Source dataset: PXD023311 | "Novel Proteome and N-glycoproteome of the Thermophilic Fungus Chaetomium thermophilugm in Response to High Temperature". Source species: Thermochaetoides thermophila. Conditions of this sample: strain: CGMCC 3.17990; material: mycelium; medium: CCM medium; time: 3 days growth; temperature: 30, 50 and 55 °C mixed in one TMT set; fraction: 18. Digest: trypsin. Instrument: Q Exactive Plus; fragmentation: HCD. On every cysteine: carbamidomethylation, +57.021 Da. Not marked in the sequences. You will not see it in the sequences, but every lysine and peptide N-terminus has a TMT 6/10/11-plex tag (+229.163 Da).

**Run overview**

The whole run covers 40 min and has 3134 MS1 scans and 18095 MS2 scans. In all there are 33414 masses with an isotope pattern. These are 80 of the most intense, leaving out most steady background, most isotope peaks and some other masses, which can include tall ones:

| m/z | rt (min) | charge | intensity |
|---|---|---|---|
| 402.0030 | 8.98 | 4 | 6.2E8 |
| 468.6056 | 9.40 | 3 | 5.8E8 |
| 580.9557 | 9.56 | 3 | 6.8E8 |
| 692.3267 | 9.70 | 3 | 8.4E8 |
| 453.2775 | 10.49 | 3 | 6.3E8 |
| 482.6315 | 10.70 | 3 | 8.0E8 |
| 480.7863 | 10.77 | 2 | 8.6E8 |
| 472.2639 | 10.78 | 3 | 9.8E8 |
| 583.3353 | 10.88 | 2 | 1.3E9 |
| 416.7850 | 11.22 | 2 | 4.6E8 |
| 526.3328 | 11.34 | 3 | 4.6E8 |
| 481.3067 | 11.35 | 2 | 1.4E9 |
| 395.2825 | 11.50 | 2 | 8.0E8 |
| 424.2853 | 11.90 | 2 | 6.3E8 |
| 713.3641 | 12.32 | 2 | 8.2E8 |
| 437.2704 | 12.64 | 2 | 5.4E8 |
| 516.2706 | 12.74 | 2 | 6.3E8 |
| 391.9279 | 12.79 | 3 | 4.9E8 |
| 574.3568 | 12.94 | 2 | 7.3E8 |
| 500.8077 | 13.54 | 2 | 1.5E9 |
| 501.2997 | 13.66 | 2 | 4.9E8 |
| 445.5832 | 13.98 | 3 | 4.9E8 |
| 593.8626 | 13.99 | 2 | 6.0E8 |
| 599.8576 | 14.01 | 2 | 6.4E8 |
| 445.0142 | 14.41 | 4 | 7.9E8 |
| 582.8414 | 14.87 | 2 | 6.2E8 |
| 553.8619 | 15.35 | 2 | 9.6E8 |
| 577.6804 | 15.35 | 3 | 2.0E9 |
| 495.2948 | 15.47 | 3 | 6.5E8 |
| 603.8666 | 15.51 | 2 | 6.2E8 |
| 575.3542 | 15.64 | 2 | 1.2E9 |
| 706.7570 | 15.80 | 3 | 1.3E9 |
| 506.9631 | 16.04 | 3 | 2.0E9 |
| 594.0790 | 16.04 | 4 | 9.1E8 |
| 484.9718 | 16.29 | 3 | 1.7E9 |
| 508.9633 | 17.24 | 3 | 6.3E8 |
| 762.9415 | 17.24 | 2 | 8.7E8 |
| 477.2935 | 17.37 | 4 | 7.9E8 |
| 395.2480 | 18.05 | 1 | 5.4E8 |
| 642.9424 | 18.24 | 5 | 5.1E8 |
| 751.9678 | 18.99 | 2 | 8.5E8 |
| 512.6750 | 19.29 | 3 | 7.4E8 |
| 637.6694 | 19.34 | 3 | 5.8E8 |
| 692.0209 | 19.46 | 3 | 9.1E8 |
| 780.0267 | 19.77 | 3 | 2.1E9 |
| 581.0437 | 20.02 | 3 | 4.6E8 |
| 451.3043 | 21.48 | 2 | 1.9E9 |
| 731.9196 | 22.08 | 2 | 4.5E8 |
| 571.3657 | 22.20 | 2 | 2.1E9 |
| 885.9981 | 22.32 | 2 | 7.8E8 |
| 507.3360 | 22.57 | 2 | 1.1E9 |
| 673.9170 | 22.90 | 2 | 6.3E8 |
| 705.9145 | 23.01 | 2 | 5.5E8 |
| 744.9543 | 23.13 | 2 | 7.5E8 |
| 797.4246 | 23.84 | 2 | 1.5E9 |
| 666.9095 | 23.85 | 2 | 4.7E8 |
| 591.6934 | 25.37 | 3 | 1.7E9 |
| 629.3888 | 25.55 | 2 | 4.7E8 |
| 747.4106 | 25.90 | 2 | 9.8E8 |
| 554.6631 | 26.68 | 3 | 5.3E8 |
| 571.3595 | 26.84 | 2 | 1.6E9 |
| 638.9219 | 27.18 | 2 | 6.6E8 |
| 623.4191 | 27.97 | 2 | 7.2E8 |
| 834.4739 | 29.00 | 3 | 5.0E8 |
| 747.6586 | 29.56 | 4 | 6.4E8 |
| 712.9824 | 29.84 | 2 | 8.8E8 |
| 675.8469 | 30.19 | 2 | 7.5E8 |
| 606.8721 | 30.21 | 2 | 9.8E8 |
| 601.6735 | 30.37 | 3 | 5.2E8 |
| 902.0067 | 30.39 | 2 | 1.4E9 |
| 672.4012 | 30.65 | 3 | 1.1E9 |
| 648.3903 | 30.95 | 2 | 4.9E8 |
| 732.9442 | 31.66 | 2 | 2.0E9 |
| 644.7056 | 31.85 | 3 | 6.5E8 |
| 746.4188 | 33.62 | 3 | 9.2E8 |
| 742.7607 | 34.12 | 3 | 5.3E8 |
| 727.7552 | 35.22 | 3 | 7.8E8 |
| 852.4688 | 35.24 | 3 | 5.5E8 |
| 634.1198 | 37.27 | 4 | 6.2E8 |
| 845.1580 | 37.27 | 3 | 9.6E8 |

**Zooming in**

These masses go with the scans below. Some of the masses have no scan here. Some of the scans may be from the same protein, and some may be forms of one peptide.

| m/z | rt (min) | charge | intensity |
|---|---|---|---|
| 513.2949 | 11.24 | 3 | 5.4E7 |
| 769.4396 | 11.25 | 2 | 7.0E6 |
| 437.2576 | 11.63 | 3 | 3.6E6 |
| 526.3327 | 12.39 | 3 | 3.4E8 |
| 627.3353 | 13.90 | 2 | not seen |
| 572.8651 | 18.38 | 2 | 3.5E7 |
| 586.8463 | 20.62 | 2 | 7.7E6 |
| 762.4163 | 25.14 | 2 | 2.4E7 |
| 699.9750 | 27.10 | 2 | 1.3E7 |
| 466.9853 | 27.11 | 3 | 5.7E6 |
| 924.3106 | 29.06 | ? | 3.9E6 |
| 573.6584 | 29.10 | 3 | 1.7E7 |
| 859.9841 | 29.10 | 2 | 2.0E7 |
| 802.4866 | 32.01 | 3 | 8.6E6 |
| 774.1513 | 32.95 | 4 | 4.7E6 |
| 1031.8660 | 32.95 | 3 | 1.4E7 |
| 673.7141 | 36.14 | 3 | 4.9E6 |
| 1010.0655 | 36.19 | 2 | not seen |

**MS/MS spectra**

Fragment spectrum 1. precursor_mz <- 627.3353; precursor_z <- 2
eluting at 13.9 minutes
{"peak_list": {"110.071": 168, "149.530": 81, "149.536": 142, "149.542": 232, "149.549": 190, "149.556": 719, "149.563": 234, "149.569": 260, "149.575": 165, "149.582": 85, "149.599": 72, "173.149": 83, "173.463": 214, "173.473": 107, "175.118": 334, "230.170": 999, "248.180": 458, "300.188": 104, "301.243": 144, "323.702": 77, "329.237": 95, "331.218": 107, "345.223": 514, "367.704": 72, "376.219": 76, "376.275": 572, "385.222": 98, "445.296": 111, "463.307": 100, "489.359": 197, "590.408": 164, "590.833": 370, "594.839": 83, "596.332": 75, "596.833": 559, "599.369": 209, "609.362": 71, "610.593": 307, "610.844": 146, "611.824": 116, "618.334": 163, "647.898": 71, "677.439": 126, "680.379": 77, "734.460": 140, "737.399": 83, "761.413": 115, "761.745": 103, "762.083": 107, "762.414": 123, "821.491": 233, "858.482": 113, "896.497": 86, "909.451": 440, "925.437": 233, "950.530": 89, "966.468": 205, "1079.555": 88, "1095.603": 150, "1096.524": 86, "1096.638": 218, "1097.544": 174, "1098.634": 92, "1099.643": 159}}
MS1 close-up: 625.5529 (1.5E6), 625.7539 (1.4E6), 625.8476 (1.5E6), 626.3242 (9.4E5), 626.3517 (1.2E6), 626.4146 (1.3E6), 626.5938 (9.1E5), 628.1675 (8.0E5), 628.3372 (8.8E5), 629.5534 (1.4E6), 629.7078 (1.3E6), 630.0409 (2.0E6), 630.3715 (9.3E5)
Potential peptides: {"VSTYGGDGIR": "confident"}
Assignments: intact tag at 230.170; y3 at 345.223; b7 at 909.451; y1 at 175.118; y9 at 925.437; b8 at 966.468; p-H2O^2 at 618.334; a1 at 301.243; b1 at 329.237; b9 at 1079.555; b5 at 737.399; b4 at 680.379

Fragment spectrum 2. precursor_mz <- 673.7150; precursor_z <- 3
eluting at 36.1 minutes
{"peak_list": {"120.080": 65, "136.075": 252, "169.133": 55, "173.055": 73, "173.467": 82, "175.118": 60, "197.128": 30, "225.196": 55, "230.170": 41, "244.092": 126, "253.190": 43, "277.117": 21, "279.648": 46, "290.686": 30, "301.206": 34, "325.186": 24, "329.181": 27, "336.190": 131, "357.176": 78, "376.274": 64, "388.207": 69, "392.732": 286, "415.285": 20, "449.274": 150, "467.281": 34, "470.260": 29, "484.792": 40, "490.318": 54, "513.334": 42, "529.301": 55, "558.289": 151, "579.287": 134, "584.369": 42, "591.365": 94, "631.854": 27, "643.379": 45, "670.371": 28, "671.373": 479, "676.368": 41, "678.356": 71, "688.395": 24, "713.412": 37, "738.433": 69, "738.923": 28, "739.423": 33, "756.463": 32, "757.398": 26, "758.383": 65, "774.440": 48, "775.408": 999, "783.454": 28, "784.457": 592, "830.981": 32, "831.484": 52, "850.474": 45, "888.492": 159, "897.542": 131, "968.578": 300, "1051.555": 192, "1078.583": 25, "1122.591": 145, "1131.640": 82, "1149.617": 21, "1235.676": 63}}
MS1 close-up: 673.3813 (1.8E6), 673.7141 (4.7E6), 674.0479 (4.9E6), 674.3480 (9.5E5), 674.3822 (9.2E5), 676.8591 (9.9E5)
Potential peptides: {"APCLLLAYLPVGAFER": "confident"}
Assignments: y7 at 775.408; b5 at 784.457; b4 at 671.373; b7 at 968.578; immonium Y at 136.075; y9 at 1051.555; y8 at 888.492; b3 at 558.289; y10 at 1122.591; y5 at 579.287; b6 at 897.542; b8 at 1131.640; y6 at 678.356; y7^2 at 388.207; y7-NH3 at 758.383; immonium F at 120.080; y11 at 1235.676; y1 at 175.118; int(PV-CO) at 169.133; a4 at 643.379; intact tag at 230.170; b1 at 301.206; a5 at 756.463; int(PV) at 197.128; y7-H2O at 757.398; int(PVGA) at 325.186; int(FE) at 277.117

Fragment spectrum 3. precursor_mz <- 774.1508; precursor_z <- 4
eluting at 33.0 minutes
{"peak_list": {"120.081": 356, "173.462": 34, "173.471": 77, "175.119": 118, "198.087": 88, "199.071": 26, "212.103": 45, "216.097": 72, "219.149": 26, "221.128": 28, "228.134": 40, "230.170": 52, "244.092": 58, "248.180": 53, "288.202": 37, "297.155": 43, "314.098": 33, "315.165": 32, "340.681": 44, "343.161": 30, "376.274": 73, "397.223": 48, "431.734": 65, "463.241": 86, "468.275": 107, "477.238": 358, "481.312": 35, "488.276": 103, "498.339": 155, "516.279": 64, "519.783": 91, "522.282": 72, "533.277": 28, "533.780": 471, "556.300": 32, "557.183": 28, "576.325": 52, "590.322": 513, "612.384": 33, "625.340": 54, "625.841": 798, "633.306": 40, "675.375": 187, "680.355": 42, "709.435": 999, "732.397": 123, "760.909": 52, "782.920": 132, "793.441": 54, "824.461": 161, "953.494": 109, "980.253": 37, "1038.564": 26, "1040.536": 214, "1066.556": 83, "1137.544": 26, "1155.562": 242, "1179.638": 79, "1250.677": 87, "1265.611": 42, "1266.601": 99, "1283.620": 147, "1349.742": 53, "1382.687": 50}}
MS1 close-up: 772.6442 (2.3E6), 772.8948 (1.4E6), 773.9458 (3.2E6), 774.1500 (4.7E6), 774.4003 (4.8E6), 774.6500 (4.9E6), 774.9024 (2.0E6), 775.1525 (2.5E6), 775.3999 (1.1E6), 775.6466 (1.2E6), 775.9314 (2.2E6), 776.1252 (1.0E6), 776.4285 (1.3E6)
Potential peptides: {"THPDLCILAVNTFVQDSEDPNPLIR": "confident"}
Assignments: y6 at 709.435; b9^2 at 625.841; b8^2 at 590.322; b7^2 at 533.780; b6^2 at 477.238; immonium F at 120.081; y10 at 1155.562; y9 at 1040.536; b10^2 at 675.375; y7 at 824.461; y4 at 498.339; y11 at 1283.620; b12^2 at 782.920; b11^2 at 732.397; y1 at 175.119; b2 at 468.275; y11-NH3 at 1266.601; int(NT-H2O) at 198.087; b9 at 1250.677; b7 at 1066.556; b8 at 1179.638; int(NT) at 216.097; int(QD) at 244.092; b5 at 793.441; b10 at 1349.742; intact tag at 230.170; y12 at 1382.687; b5^2 at 397.223; int(PN) at 212.103; b4^2 at 340.681; int(VNT-H2O) at 297.155; y11-H2O at 1265.611; b4 at 680.355; y11-H2O^2 at 633.306; int(VQ) at 228.134; y2 at 288.202; y4-NH3 at 481.312; y5 at 612.384; int(VNT) at 315.165; int(VQD) at 343.161; y10-H2O at 1137.544; a7 at 1038.564

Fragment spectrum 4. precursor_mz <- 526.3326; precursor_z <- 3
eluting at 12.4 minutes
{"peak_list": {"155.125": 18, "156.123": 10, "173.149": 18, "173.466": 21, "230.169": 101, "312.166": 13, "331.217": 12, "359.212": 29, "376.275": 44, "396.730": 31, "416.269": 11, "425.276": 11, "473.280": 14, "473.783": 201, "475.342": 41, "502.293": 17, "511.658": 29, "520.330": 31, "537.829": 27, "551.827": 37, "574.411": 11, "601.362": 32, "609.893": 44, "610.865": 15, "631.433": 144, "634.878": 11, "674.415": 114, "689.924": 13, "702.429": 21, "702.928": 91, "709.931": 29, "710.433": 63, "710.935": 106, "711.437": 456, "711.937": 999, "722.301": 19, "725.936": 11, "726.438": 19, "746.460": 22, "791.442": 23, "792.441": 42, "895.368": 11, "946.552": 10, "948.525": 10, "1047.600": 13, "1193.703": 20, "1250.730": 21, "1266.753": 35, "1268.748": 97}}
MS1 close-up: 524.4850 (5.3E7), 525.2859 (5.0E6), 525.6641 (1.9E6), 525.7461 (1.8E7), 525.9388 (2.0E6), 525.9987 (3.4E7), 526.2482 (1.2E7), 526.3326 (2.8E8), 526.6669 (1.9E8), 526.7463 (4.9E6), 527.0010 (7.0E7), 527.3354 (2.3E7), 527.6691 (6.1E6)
Potential peptides: {"ETKGVEVK": "doubtful"}
Assignments: intact tag at 230.169; y7^2 at 609.893; y1 at 376.275; y2 at 475.342; b6^2 at 551.827; b7^2 at 601.362; p-H2O^3 at 520.330; b1 at 359.212; a1 at 331.217

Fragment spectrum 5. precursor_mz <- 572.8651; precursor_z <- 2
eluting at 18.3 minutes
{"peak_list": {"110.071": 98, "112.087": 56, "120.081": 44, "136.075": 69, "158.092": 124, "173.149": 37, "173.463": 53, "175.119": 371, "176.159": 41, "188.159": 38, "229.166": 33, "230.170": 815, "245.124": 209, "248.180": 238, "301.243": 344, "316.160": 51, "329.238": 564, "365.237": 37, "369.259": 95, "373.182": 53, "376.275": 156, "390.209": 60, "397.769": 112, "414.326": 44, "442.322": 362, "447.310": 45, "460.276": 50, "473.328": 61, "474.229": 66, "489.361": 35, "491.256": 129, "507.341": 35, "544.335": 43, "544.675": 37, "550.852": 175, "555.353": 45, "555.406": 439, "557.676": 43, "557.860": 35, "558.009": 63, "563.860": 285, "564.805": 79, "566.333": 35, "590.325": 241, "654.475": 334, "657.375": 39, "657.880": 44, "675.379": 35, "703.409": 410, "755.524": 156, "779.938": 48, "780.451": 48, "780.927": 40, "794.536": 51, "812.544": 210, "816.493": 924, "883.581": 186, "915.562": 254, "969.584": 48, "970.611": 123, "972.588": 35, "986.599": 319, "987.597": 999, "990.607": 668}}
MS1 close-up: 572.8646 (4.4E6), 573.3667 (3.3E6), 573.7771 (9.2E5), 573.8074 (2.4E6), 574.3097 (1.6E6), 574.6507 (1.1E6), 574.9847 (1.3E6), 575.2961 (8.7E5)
Potential peptides: {"VIIVTGASR": "confident"}
Assignments: y8 at 816.493; intact tag at 230.170; b1 at 329.238; b3 at 555.406; y7 at 703.409; y1 at 175.119; b2 at 442.322; a1 at 301.243; b4 at 654.475; p-H2O^2 at 563.860; y6 at 590.325; b6 at 812.544; y2-NH3 at 245.124; b7 at 883.581; b5 at 755.524; y5 at 491.256; y1-NH3 at 158.092; b8 at 970.611; y5-NH3 at 474.229; y4 at 390.209; immonium R-NH3 at 112.087; y4-NH3 at 373.182; y3-NH3 at 316.160; b6-H2O at 794.536; a2 at 414.326

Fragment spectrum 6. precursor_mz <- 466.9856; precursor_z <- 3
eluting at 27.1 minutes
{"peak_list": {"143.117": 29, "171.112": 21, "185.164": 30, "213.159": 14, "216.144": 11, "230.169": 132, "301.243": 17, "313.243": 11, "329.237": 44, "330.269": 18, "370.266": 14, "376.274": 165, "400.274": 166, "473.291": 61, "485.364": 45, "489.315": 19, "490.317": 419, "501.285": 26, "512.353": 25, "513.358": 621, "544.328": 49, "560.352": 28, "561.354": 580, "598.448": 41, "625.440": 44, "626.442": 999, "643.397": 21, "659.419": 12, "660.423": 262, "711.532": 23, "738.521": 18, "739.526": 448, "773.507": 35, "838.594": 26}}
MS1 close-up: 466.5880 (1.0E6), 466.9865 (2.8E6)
Potential peptides: {"VAIIIVANK": "confident"}
Assignments: b4 at 626.442; b3 at 513.358; y3 at 561.354; b5 at 739.526; y2 at 490.317; y4 at 660.423; b2 at 400.274; y1 at 376.274; intact tag at 230.169; y2-NH3 at 473.291; y3-NH3 at 544.328; a3 at 485.364; b1 at 329.237; a4 at 598.448; y5 at 773.507; int(IV-CO) at 185.164; int(VA-CO) at 143.117; b6 at 838.594; a5 at 711.532; int(VA) at 171.112; y4-NH3 at 643.397; a1 at 301.243; int(IV) at 213.159

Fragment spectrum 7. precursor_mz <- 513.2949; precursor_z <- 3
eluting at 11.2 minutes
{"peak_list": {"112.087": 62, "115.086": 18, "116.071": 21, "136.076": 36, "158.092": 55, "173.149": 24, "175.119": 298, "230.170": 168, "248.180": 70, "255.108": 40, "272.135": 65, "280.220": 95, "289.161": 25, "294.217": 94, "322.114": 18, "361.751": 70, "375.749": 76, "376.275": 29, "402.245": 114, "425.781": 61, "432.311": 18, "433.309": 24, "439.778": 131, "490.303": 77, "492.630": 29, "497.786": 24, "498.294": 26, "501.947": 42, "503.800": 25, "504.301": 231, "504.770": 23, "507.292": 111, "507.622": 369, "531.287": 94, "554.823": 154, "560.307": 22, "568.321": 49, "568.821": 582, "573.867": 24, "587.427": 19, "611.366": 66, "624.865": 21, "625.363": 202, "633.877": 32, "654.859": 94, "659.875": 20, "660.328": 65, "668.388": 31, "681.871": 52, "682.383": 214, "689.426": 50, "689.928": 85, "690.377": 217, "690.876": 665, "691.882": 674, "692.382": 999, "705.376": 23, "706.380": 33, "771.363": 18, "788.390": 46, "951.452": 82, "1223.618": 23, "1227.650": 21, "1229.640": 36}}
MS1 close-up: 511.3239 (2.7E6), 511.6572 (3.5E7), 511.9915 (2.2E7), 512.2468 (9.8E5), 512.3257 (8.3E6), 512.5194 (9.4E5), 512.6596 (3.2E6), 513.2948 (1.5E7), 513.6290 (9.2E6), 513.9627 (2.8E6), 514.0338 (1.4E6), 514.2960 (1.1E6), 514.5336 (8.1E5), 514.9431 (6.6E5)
Potential peptides: {"KYQEELNR": "confident"}
Assignments: b5^2 at 568.821; p-NH3^3 at 507.622; y1 at 175.119; b4^2 at 504.301; b7^2 at 682.383; b6^2 at 625.363; intact tag at 230.170; b3^2 at 439.778; y3 at 402.245; p-H2O^3 at 507.292; b1^2 at 294.217; y4 at 531.287; y7 at 951.452; b2^2 at 375.749; y5 at 660.328; y2-NH3 at 272.135; immonium R-NH3 at 112.087; y1-NH3 at 158.092; y6 at 788.390; immonium Y at 136.076; y2 at 289.161; b5-NH3^2 at 560.307; b1 at 587.427; y6-NH3 at 771.363

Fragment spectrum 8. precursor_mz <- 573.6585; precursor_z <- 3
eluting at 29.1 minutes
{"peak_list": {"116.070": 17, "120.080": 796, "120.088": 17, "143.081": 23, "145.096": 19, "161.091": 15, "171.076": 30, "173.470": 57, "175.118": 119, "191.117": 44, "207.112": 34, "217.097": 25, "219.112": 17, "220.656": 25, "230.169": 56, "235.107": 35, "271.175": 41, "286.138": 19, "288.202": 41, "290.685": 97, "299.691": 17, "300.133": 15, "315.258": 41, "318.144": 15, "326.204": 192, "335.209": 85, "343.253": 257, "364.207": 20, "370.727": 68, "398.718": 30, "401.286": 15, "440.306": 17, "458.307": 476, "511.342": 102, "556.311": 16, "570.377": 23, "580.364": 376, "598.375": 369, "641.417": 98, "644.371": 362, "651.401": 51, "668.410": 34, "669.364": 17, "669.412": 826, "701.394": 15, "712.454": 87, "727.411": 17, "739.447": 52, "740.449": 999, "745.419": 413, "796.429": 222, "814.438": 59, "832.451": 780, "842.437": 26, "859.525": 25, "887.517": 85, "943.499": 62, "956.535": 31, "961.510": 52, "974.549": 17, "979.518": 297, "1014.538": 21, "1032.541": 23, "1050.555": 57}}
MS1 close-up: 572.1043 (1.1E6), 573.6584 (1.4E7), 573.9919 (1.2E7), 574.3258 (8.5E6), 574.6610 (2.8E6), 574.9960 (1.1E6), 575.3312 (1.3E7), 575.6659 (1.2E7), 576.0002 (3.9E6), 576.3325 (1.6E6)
Potential peptides: {"LPASAAFSTADGLIR": "confident"}
Assignments: b6 at 740.449; b5 at 669.412; immonium F at 120.080; y8 at 832.451; y4 at 458.307; y7 at 745.419; b4-H2O at 580.364; b4 at 598.375; y6 at 644.371; y9 at 979.518; b1 at 343.253; y1 at 175.118; b3 at 511.342; a5 at 641.417; a6 at 712.454; b7 at 887.517; y8-H2O at 814.438; y10 at 1050.555; intact tag at 230.169; y9-H2O at 961.510; b5-H2O at 651.401; int(AF-CO) at 191.117; a1 at 315.258; y2-NH3 at 271.175; y2 at 288.202; int(FS) at 235.107; int(FS-CO) at 207.112; b8-H2O at 956.535; int(FS-H2O) at 217.097; a7 at 859.525; y10-H2O at 1032.541; int(AA) at 143.081; a4 at 570.377; y7-H2O^2 at 364.207; int(DGL) at 286.138; int(AF) at 219.112; y7-H2O at 727.411; b2 at 440.306; b8 at 974.549; y5-NH3 at 556.311; y3 at 401.286

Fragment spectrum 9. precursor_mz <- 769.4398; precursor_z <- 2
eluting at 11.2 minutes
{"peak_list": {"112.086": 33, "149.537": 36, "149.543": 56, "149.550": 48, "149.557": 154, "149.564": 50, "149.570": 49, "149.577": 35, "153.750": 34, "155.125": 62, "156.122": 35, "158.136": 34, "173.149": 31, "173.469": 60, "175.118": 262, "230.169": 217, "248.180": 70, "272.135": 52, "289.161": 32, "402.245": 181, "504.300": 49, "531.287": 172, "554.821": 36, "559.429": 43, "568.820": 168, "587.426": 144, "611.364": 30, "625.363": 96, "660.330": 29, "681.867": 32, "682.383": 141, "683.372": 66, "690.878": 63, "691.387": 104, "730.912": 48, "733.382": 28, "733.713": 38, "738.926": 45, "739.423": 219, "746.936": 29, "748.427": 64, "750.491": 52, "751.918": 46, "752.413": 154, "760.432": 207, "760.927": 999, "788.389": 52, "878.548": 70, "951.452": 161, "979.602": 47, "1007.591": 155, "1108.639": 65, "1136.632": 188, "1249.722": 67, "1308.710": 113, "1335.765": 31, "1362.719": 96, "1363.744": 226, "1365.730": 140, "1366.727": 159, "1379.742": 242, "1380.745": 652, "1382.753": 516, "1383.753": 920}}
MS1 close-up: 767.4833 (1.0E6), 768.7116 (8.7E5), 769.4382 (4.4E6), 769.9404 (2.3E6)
The same neutral mass as scan 7, in a different charge state and at about the same time. The peaks in common include scan 7's b7^2, y1, y2, y3, y4, y5, y6 and y7.
Potential peptides: {"KYQEELNR": "confident"}
Assignments: p-NH3^2 at 760.927; y1 at 175.118; intact tag at 230.169; p-H2O^2 at 760.432; b5 at 1136.632; y3 at 402.245; y4 at 531.287; b5^2 at 568.820; y7 at 951.452; b4 at 1007.591; b1 at 587.426; b7^2 at 682.383; b6^2 at 625.363; b3 at 878.548; b6 at 1249.722; a5 at 1108.639; y2-NH3 at 272.135; y6 at 788.389; b2 at 750.491; b4^2 at 504.300; a1 at 559.429; immonium R-NH3 at 112.086; y2 at 289.161; y5 at 660.330

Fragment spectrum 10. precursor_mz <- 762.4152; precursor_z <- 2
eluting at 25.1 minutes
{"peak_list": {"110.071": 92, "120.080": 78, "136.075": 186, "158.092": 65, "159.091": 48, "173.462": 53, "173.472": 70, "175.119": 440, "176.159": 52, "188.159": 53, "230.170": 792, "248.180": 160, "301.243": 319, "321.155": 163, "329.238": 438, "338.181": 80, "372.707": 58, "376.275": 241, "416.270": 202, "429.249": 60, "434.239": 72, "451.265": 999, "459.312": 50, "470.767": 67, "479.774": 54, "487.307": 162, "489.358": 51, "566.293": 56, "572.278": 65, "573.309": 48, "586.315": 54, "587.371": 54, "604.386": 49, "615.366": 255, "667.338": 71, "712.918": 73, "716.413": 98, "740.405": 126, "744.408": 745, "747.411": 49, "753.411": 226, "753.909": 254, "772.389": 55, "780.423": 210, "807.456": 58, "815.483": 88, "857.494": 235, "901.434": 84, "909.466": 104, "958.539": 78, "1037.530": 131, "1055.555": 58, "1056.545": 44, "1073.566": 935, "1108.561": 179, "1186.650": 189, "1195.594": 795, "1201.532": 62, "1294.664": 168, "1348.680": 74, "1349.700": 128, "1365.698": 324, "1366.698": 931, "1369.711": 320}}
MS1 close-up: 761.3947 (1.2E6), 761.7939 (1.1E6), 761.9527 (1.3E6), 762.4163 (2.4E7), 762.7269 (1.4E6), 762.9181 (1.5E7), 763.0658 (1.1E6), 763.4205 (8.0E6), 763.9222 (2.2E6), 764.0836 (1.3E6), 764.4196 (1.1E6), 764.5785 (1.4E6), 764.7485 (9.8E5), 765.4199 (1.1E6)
Potential peptides: {"VSAQEITDLYR": "confident"}
Assignments: y3 at 451.265; b8 at 1073.566; y10 at 1195.594; intact tag at 230.170; b5 at 744.408; y1 at 175.119; b1 at 329.238; a1 at 301.243; b4 at 615.366; p-NH3^2 at 753.909; b6 at 857.494; p-H2O^2 at 753.411; y6 at 780.423; b2 at 416.270; b9 at 1186.650; immonium Y at 136.075; y9 at 1108.561; y2-NH3 at 321.155; b3 at 487.307; y8 at 1037.530; y7 at 909.466; a5 at 716.413; y2 at 338.181; b7 at 958.539; y3-NH3 at 434.239; y5 at 667.338; y1-NH3 at 158.092; b8-H2O at 1055.555; y4 at 566.293; a4 at 587.371; a3 at 459.312; b8-NH3 at 1056.545

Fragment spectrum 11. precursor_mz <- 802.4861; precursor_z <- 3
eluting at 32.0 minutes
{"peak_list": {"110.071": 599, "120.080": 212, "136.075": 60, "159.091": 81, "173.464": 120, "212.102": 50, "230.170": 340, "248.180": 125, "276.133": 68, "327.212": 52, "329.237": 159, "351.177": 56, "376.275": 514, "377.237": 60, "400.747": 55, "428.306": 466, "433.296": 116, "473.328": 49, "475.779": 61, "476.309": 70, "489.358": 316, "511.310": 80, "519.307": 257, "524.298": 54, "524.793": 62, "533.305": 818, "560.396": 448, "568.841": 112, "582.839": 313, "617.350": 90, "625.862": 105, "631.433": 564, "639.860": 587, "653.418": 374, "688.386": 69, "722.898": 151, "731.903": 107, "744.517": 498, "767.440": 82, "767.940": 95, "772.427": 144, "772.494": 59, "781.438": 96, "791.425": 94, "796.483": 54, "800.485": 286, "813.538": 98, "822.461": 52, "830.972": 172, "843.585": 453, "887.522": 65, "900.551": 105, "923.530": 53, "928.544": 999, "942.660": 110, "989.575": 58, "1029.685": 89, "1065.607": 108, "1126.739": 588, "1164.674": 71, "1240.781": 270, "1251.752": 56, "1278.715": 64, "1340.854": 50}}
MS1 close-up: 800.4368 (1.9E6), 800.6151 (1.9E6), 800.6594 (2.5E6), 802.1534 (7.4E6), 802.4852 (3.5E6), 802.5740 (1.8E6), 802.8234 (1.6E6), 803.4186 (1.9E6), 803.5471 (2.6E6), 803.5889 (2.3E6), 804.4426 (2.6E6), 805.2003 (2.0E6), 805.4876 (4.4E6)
Potential peptides: {"VVPQFQHVNPSVVLAAIK at M+1": "confident"}
Assignments: b6 at 928.544; b7^2 at 533.305; immonium H at 110.071; y9 at 1126.739; b9^2 at 639.860; y4 at 631.433; y1 at 376.275; y5 at 744.517; b2 at 428.306; y6 at 843.585; y3 at 560.396; b4 at 653.418; intact tag at 230.170; y2 at 489.358; b8^2 at 582.839; b5 at 800.485; y10 at 1240.781; immonium F at 120.080; b13^2 at 830.972; b1 at 329.237; b11-H2O^2 at 722.898; b12-H2O^2 at 772.427; y7 at 942.660; b7 at 1065.607; b11^2 at 731.903; a6 at 900.551; b12^2 at 781.438; y8 at 1029.685; b8 at 1164.674; b10^2 at 688.386; int(QF) at 276.133; b9 at 1278.715; b7-NH3^2 at 524.793; a5 at 772.494; int(HVN) at 351.177; b7-H2O^2 at 524.298; p-NH3^3 at 796.483; b13-NH3^2 at 822.461; int(NP) at 212.102

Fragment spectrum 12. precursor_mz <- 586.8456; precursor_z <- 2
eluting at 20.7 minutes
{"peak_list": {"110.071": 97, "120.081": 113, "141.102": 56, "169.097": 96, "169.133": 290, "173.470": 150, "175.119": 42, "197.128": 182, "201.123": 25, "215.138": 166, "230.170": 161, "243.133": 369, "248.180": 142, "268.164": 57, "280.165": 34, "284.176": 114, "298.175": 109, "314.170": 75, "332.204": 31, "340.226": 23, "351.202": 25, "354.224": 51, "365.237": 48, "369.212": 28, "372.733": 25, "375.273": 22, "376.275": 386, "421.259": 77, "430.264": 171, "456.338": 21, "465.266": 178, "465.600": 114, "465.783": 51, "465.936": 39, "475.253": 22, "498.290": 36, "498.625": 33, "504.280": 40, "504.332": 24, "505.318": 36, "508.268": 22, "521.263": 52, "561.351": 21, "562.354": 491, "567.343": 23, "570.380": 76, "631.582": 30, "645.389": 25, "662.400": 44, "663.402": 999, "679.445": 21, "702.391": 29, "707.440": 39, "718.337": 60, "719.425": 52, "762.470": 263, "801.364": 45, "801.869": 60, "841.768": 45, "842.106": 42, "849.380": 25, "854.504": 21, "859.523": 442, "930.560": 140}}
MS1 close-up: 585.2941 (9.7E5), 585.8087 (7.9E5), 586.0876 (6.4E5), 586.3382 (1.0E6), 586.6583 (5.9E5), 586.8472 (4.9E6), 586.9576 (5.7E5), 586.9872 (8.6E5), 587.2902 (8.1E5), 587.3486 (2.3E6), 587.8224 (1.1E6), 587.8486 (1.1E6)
Potential peptides: no peptide assigned

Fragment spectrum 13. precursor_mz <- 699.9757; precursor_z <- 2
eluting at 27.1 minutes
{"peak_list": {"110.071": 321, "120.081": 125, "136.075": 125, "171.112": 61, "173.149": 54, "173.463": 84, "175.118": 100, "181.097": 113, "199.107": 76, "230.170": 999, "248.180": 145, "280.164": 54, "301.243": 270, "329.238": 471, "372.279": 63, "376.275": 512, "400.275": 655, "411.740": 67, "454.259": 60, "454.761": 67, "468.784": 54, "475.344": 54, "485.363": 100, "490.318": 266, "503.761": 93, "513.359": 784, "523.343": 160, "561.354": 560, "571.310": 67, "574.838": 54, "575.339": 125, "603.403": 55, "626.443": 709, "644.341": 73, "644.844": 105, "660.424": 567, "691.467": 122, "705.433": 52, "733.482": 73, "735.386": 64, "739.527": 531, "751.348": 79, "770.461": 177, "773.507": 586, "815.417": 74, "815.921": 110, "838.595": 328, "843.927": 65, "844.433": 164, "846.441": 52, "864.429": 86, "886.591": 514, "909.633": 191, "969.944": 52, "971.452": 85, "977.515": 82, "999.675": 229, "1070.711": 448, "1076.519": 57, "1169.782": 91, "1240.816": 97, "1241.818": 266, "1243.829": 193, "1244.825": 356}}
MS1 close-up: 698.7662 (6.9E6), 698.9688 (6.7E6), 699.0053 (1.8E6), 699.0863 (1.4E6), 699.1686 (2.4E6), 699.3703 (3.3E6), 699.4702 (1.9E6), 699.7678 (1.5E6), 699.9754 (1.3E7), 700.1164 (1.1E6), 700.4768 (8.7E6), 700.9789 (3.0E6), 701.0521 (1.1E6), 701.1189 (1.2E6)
Same neutral mass as scan 6, at another charge and at about the same time. The peaks in common include that scan's b4, b5, b6, y1, y2, y3, y4 and y5.
Potential peptides: {"VAIIIVANK": "confident"}
Assignments: intact tag at 230.170; b3 at 513.359; b4 at 626.443; b2 at 400.275; y5 at 773.507; y4 at 660.424; y3 at 561.354; b5 at 739.527; y6 at 886.591; y1 at 376.275; b1 at 329.238; y8 at 1070.711; b6 at 838.595; a1 at 301.243; y2 at 490.318; y7 at 999.675; b7 at 909.633; p-NH3^2 at 691.467; a3 at 485.363; a2 at 372.279; int(VA) at 171.112
Another precursor seems to contribute: STM[Oxidation]GELLPTTFAQVK, charge 3, m/z 699.73; its peaks: y2 at 475.344; y3 at 603.403; b5 at 751.348; b6 at 864.429; b7 at 977.515

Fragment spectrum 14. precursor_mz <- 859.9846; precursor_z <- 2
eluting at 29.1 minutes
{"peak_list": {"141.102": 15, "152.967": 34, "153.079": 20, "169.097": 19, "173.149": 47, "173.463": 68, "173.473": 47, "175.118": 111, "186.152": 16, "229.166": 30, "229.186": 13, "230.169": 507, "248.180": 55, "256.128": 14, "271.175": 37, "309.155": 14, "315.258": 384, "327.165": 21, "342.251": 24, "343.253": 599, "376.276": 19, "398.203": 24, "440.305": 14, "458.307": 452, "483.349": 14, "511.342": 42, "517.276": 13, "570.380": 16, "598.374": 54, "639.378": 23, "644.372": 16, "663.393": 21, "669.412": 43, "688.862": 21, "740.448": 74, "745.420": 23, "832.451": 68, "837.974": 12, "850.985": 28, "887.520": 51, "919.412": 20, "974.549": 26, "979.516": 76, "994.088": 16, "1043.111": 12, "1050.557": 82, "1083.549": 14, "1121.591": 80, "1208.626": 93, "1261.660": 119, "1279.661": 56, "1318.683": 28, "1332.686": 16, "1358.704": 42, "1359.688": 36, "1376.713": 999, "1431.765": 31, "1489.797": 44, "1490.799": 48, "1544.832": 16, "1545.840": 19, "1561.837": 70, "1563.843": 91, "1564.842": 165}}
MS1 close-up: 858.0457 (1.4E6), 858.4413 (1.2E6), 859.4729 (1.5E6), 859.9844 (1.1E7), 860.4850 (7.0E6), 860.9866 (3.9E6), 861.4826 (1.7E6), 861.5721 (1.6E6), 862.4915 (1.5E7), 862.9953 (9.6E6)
Same neutral mass as scan 8, at another charge and at about the same time. Shared peaks include that scan's b8, y1, y4, y6, y7, y8, y9 and y10.
Potential peptides: {"LPASAAFSTADGLIR": "confident"}
Assignments: y14 at 1376.713; b1 at 343.253; intact tag at 230.169; y4 at 458.307; a1 at 315.258; b11 at 1261.660; y1 at 175.118; y12 at 1208.626; y10 at 1050.557; y11 at 1121.591; y9 at 979.516; b6 at 740.448; y8 at 832.451; y13 at 1279.661; b4 at 598.374; b7 at 887.520; b5 at 669.412; y14-H2O at 1358.704; b3 at 511.342; y2-NH3 at 271.175; y14-NH3 at 1359.688; b13 at 1431.765; b12 at 1318.683; p-H2O^2 at 850.985; b8 at 974.549; int(PASAA) at 398.203; y7 at 745.420; y14^2 at 688.862; int(PASA) at 327.165; int(PA) at 169.097; a4 at 570.380; y6 at 644.372; int(PA-CO) at 141.102; a3 at 483.349; int(PAS) at 256.128; b2 at 440.305

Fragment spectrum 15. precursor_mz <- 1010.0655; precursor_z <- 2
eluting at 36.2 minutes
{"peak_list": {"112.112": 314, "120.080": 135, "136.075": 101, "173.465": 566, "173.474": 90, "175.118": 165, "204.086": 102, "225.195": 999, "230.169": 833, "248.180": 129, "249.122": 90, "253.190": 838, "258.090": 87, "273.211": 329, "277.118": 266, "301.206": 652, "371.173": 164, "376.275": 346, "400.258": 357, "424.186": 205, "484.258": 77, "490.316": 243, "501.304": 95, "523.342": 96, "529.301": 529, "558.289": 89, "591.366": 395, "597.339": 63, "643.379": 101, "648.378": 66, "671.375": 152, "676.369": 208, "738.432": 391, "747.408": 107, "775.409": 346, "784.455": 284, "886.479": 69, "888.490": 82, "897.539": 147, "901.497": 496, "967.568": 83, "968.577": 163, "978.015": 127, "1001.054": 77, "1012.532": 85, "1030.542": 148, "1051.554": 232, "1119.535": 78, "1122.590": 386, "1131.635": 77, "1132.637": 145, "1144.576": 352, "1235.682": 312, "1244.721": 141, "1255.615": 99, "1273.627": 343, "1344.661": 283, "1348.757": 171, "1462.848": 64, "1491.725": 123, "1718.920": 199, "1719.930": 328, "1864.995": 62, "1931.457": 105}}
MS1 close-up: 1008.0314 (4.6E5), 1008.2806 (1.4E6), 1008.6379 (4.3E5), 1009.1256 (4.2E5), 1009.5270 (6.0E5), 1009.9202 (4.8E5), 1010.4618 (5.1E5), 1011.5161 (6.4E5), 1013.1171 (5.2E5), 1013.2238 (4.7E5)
Same neutral mass as scan 2, at another charge and at about the same time. Shared peaks include that scan's b7, b8, y1, y7, y8, y9, y10 and y11.
Potential peptides: {"APCLLLAYLPVGAFER": "confident"}
Assignments: intact tag at 230.169; b1 at 301.206; y10 at 1122.590; y7 at 775.409; a1 at 273.211; y15+i at 1719.930; y11 at 1235.682; b5 at 784.455; y9 at 1051.554; y15 at 1718.920; y12 at 1348.757; y1 at 175.118; int(PCL) at 371.173; b7 at 968.577; b4 at 671.375; b6 at 897.539; b9 at 1244.721; immonium F at 120.080; immonium Y at 136.075; a4 at 643.379; b3 at 558.289; y8 at 888.490; int(PCLL) at 484.258; b8 at 1131.635; p-H2O^2 at 1001.054; int(PCLLL) at 597.339

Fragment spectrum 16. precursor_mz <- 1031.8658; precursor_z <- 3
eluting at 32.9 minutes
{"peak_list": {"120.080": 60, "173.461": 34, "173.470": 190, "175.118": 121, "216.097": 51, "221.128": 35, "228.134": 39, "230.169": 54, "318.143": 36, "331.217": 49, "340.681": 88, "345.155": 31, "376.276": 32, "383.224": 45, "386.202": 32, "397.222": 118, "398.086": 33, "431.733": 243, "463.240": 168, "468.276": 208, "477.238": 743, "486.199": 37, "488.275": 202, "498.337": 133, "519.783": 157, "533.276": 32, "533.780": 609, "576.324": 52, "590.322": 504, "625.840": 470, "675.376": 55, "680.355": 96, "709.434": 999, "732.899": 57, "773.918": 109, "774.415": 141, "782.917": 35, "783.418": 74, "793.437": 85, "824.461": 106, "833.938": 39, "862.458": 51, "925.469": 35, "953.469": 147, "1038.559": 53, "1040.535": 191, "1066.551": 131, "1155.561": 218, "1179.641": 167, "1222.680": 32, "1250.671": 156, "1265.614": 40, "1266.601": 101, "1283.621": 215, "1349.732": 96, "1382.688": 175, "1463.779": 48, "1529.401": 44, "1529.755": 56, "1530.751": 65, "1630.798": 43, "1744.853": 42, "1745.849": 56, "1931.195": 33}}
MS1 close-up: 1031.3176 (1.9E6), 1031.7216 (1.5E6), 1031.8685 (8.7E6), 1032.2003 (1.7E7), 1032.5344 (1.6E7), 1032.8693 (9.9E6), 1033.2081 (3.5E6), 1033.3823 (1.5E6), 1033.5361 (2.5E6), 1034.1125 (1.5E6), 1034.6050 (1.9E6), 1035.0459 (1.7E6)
The same neutral mass as scan 3, in a different charge state and at about the same time. Shared peaks include scan 3's y1, y4, y6, y7, y9, y10, y11 and y12.
Potential peptides: {"THPDLCILAVNTFVQDSEDPNPLIR": "confident"}
Assignments: y6 at 709.434; b6^2 at 477.238; b7^2 at 533.780; b8^2 at 590.322; b9^2 at 625.840; y10 at 1155.561; y11 at 1283.621; b2 at 468.276; y9 at 1040.535; y12 at 1382.688; b8 at 1179.641; b9 at 1250.671; b6 at 953.469; b12-H2O^2+i at 774.415; y4 at 498.337; b7 at 1066.551; y1 at 175.118; b5^2 at 397.222; b12-H2O^2 at 773.918; y7 at 824.461; y11-NH3 at 1266.601; b10 at 1349.732; b4 at 680.355; b4^2 at 340.681; b5 at 793.437; y13+i at 1530.751; immonium F at 120.080; y15+i at 1745.849; y13 at 1529.755; b10^2 at 675.376; intact tag at 230.169; a7 at 1038.559; int(NT) at 216.097; b1 at 331.217; b11 at 1463.779; y14 at 1630.798; y15 at 1744.853; y11-H2O at 1265.614; int(VQ) at 228.134; int(PDLC) at 486.199; a6 at 925.469; b12^2 at 782.917; a9 at 1222.680; int(AVNT) at 386.202

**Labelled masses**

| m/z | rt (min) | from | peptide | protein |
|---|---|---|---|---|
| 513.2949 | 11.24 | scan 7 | KYQEELNR | CTHT_0041430 |
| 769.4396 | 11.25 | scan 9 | KYQEELNR | CTHT_0041430 |
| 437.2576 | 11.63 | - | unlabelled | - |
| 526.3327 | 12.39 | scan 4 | ETKGVEVK (only a guess) | Acetyl-CoA synthetase-like protein (G0S0P6), if the peptide is right |
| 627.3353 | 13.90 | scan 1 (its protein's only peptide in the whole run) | VSTYGGDGIR | Methyltransferase domain-containing protein (G0S837) (rests on one peptide) |
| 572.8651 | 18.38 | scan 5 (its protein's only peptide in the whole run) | VIIVTGASR | Uncharacterized protein (G0S149) (rests on one peptide) |
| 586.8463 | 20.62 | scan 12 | unlabelled | - |
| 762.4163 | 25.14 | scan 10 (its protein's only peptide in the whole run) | VSAQEITDLYR | pyridoxal kinase (G0SF71) (rests on one peptide) |
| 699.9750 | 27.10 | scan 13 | VAIIIVANK | CTHT_0041430 |
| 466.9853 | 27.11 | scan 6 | VAIIIVANK | CTHT_0041430 |
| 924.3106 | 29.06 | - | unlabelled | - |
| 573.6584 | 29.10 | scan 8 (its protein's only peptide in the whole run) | LPASAAFSTADGLIR | AB hydrolase-1 domain-containing protein (G0RYS6) (rests on one peptide) |
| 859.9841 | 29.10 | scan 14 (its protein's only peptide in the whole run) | LPASAAFSTADGLIR | AB hydrolase-1 domain-containing protein (G0RYS6) (rests on one peptide) |
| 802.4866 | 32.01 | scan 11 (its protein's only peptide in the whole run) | VVPQFQHVNPSVVLAAIK at M+1 | AP complex subunit beta (G0S302) (rests on one peptide) |
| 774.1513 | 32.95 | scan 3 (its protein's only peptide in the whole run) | THPDLCILAVNTFVQDSEDPNPLIR | AP complex subunit beta (G0S302) (rests on one peptide) |
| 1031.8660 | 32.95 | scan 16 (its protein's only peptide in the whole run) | THPDLCILAVNTFVQDSEDPNPLIR | AP complex subunit beta (G0S302) (rests on one peptide) |
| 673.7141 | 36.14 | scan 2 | APCLLLAYLPVGAFER | Acetyl-CoA synthetase-like protein (G0S0P6) |
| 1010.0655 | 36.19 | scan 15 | APCLLLAYLPVGAFER | Acetyl-CoA synthetase-like protein (G0S0P6) |

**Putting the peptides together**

- Scans 3, 11 and 16: 2 peptides of AP complex subunit beta (CTHT_0019150, G0S302, Chaetomium thermophilum). These scans cover residues 84-108 and 249-266 of its 758 residues.
- Scans 6, 7, 9 and 13: 2 peptides of F-actin-capping protein subunit alpha (CTHT_0041430, P9WF01, Chaetomium thermophilum). These scans cover residues 145-153 and 222-229 of its 274 residues.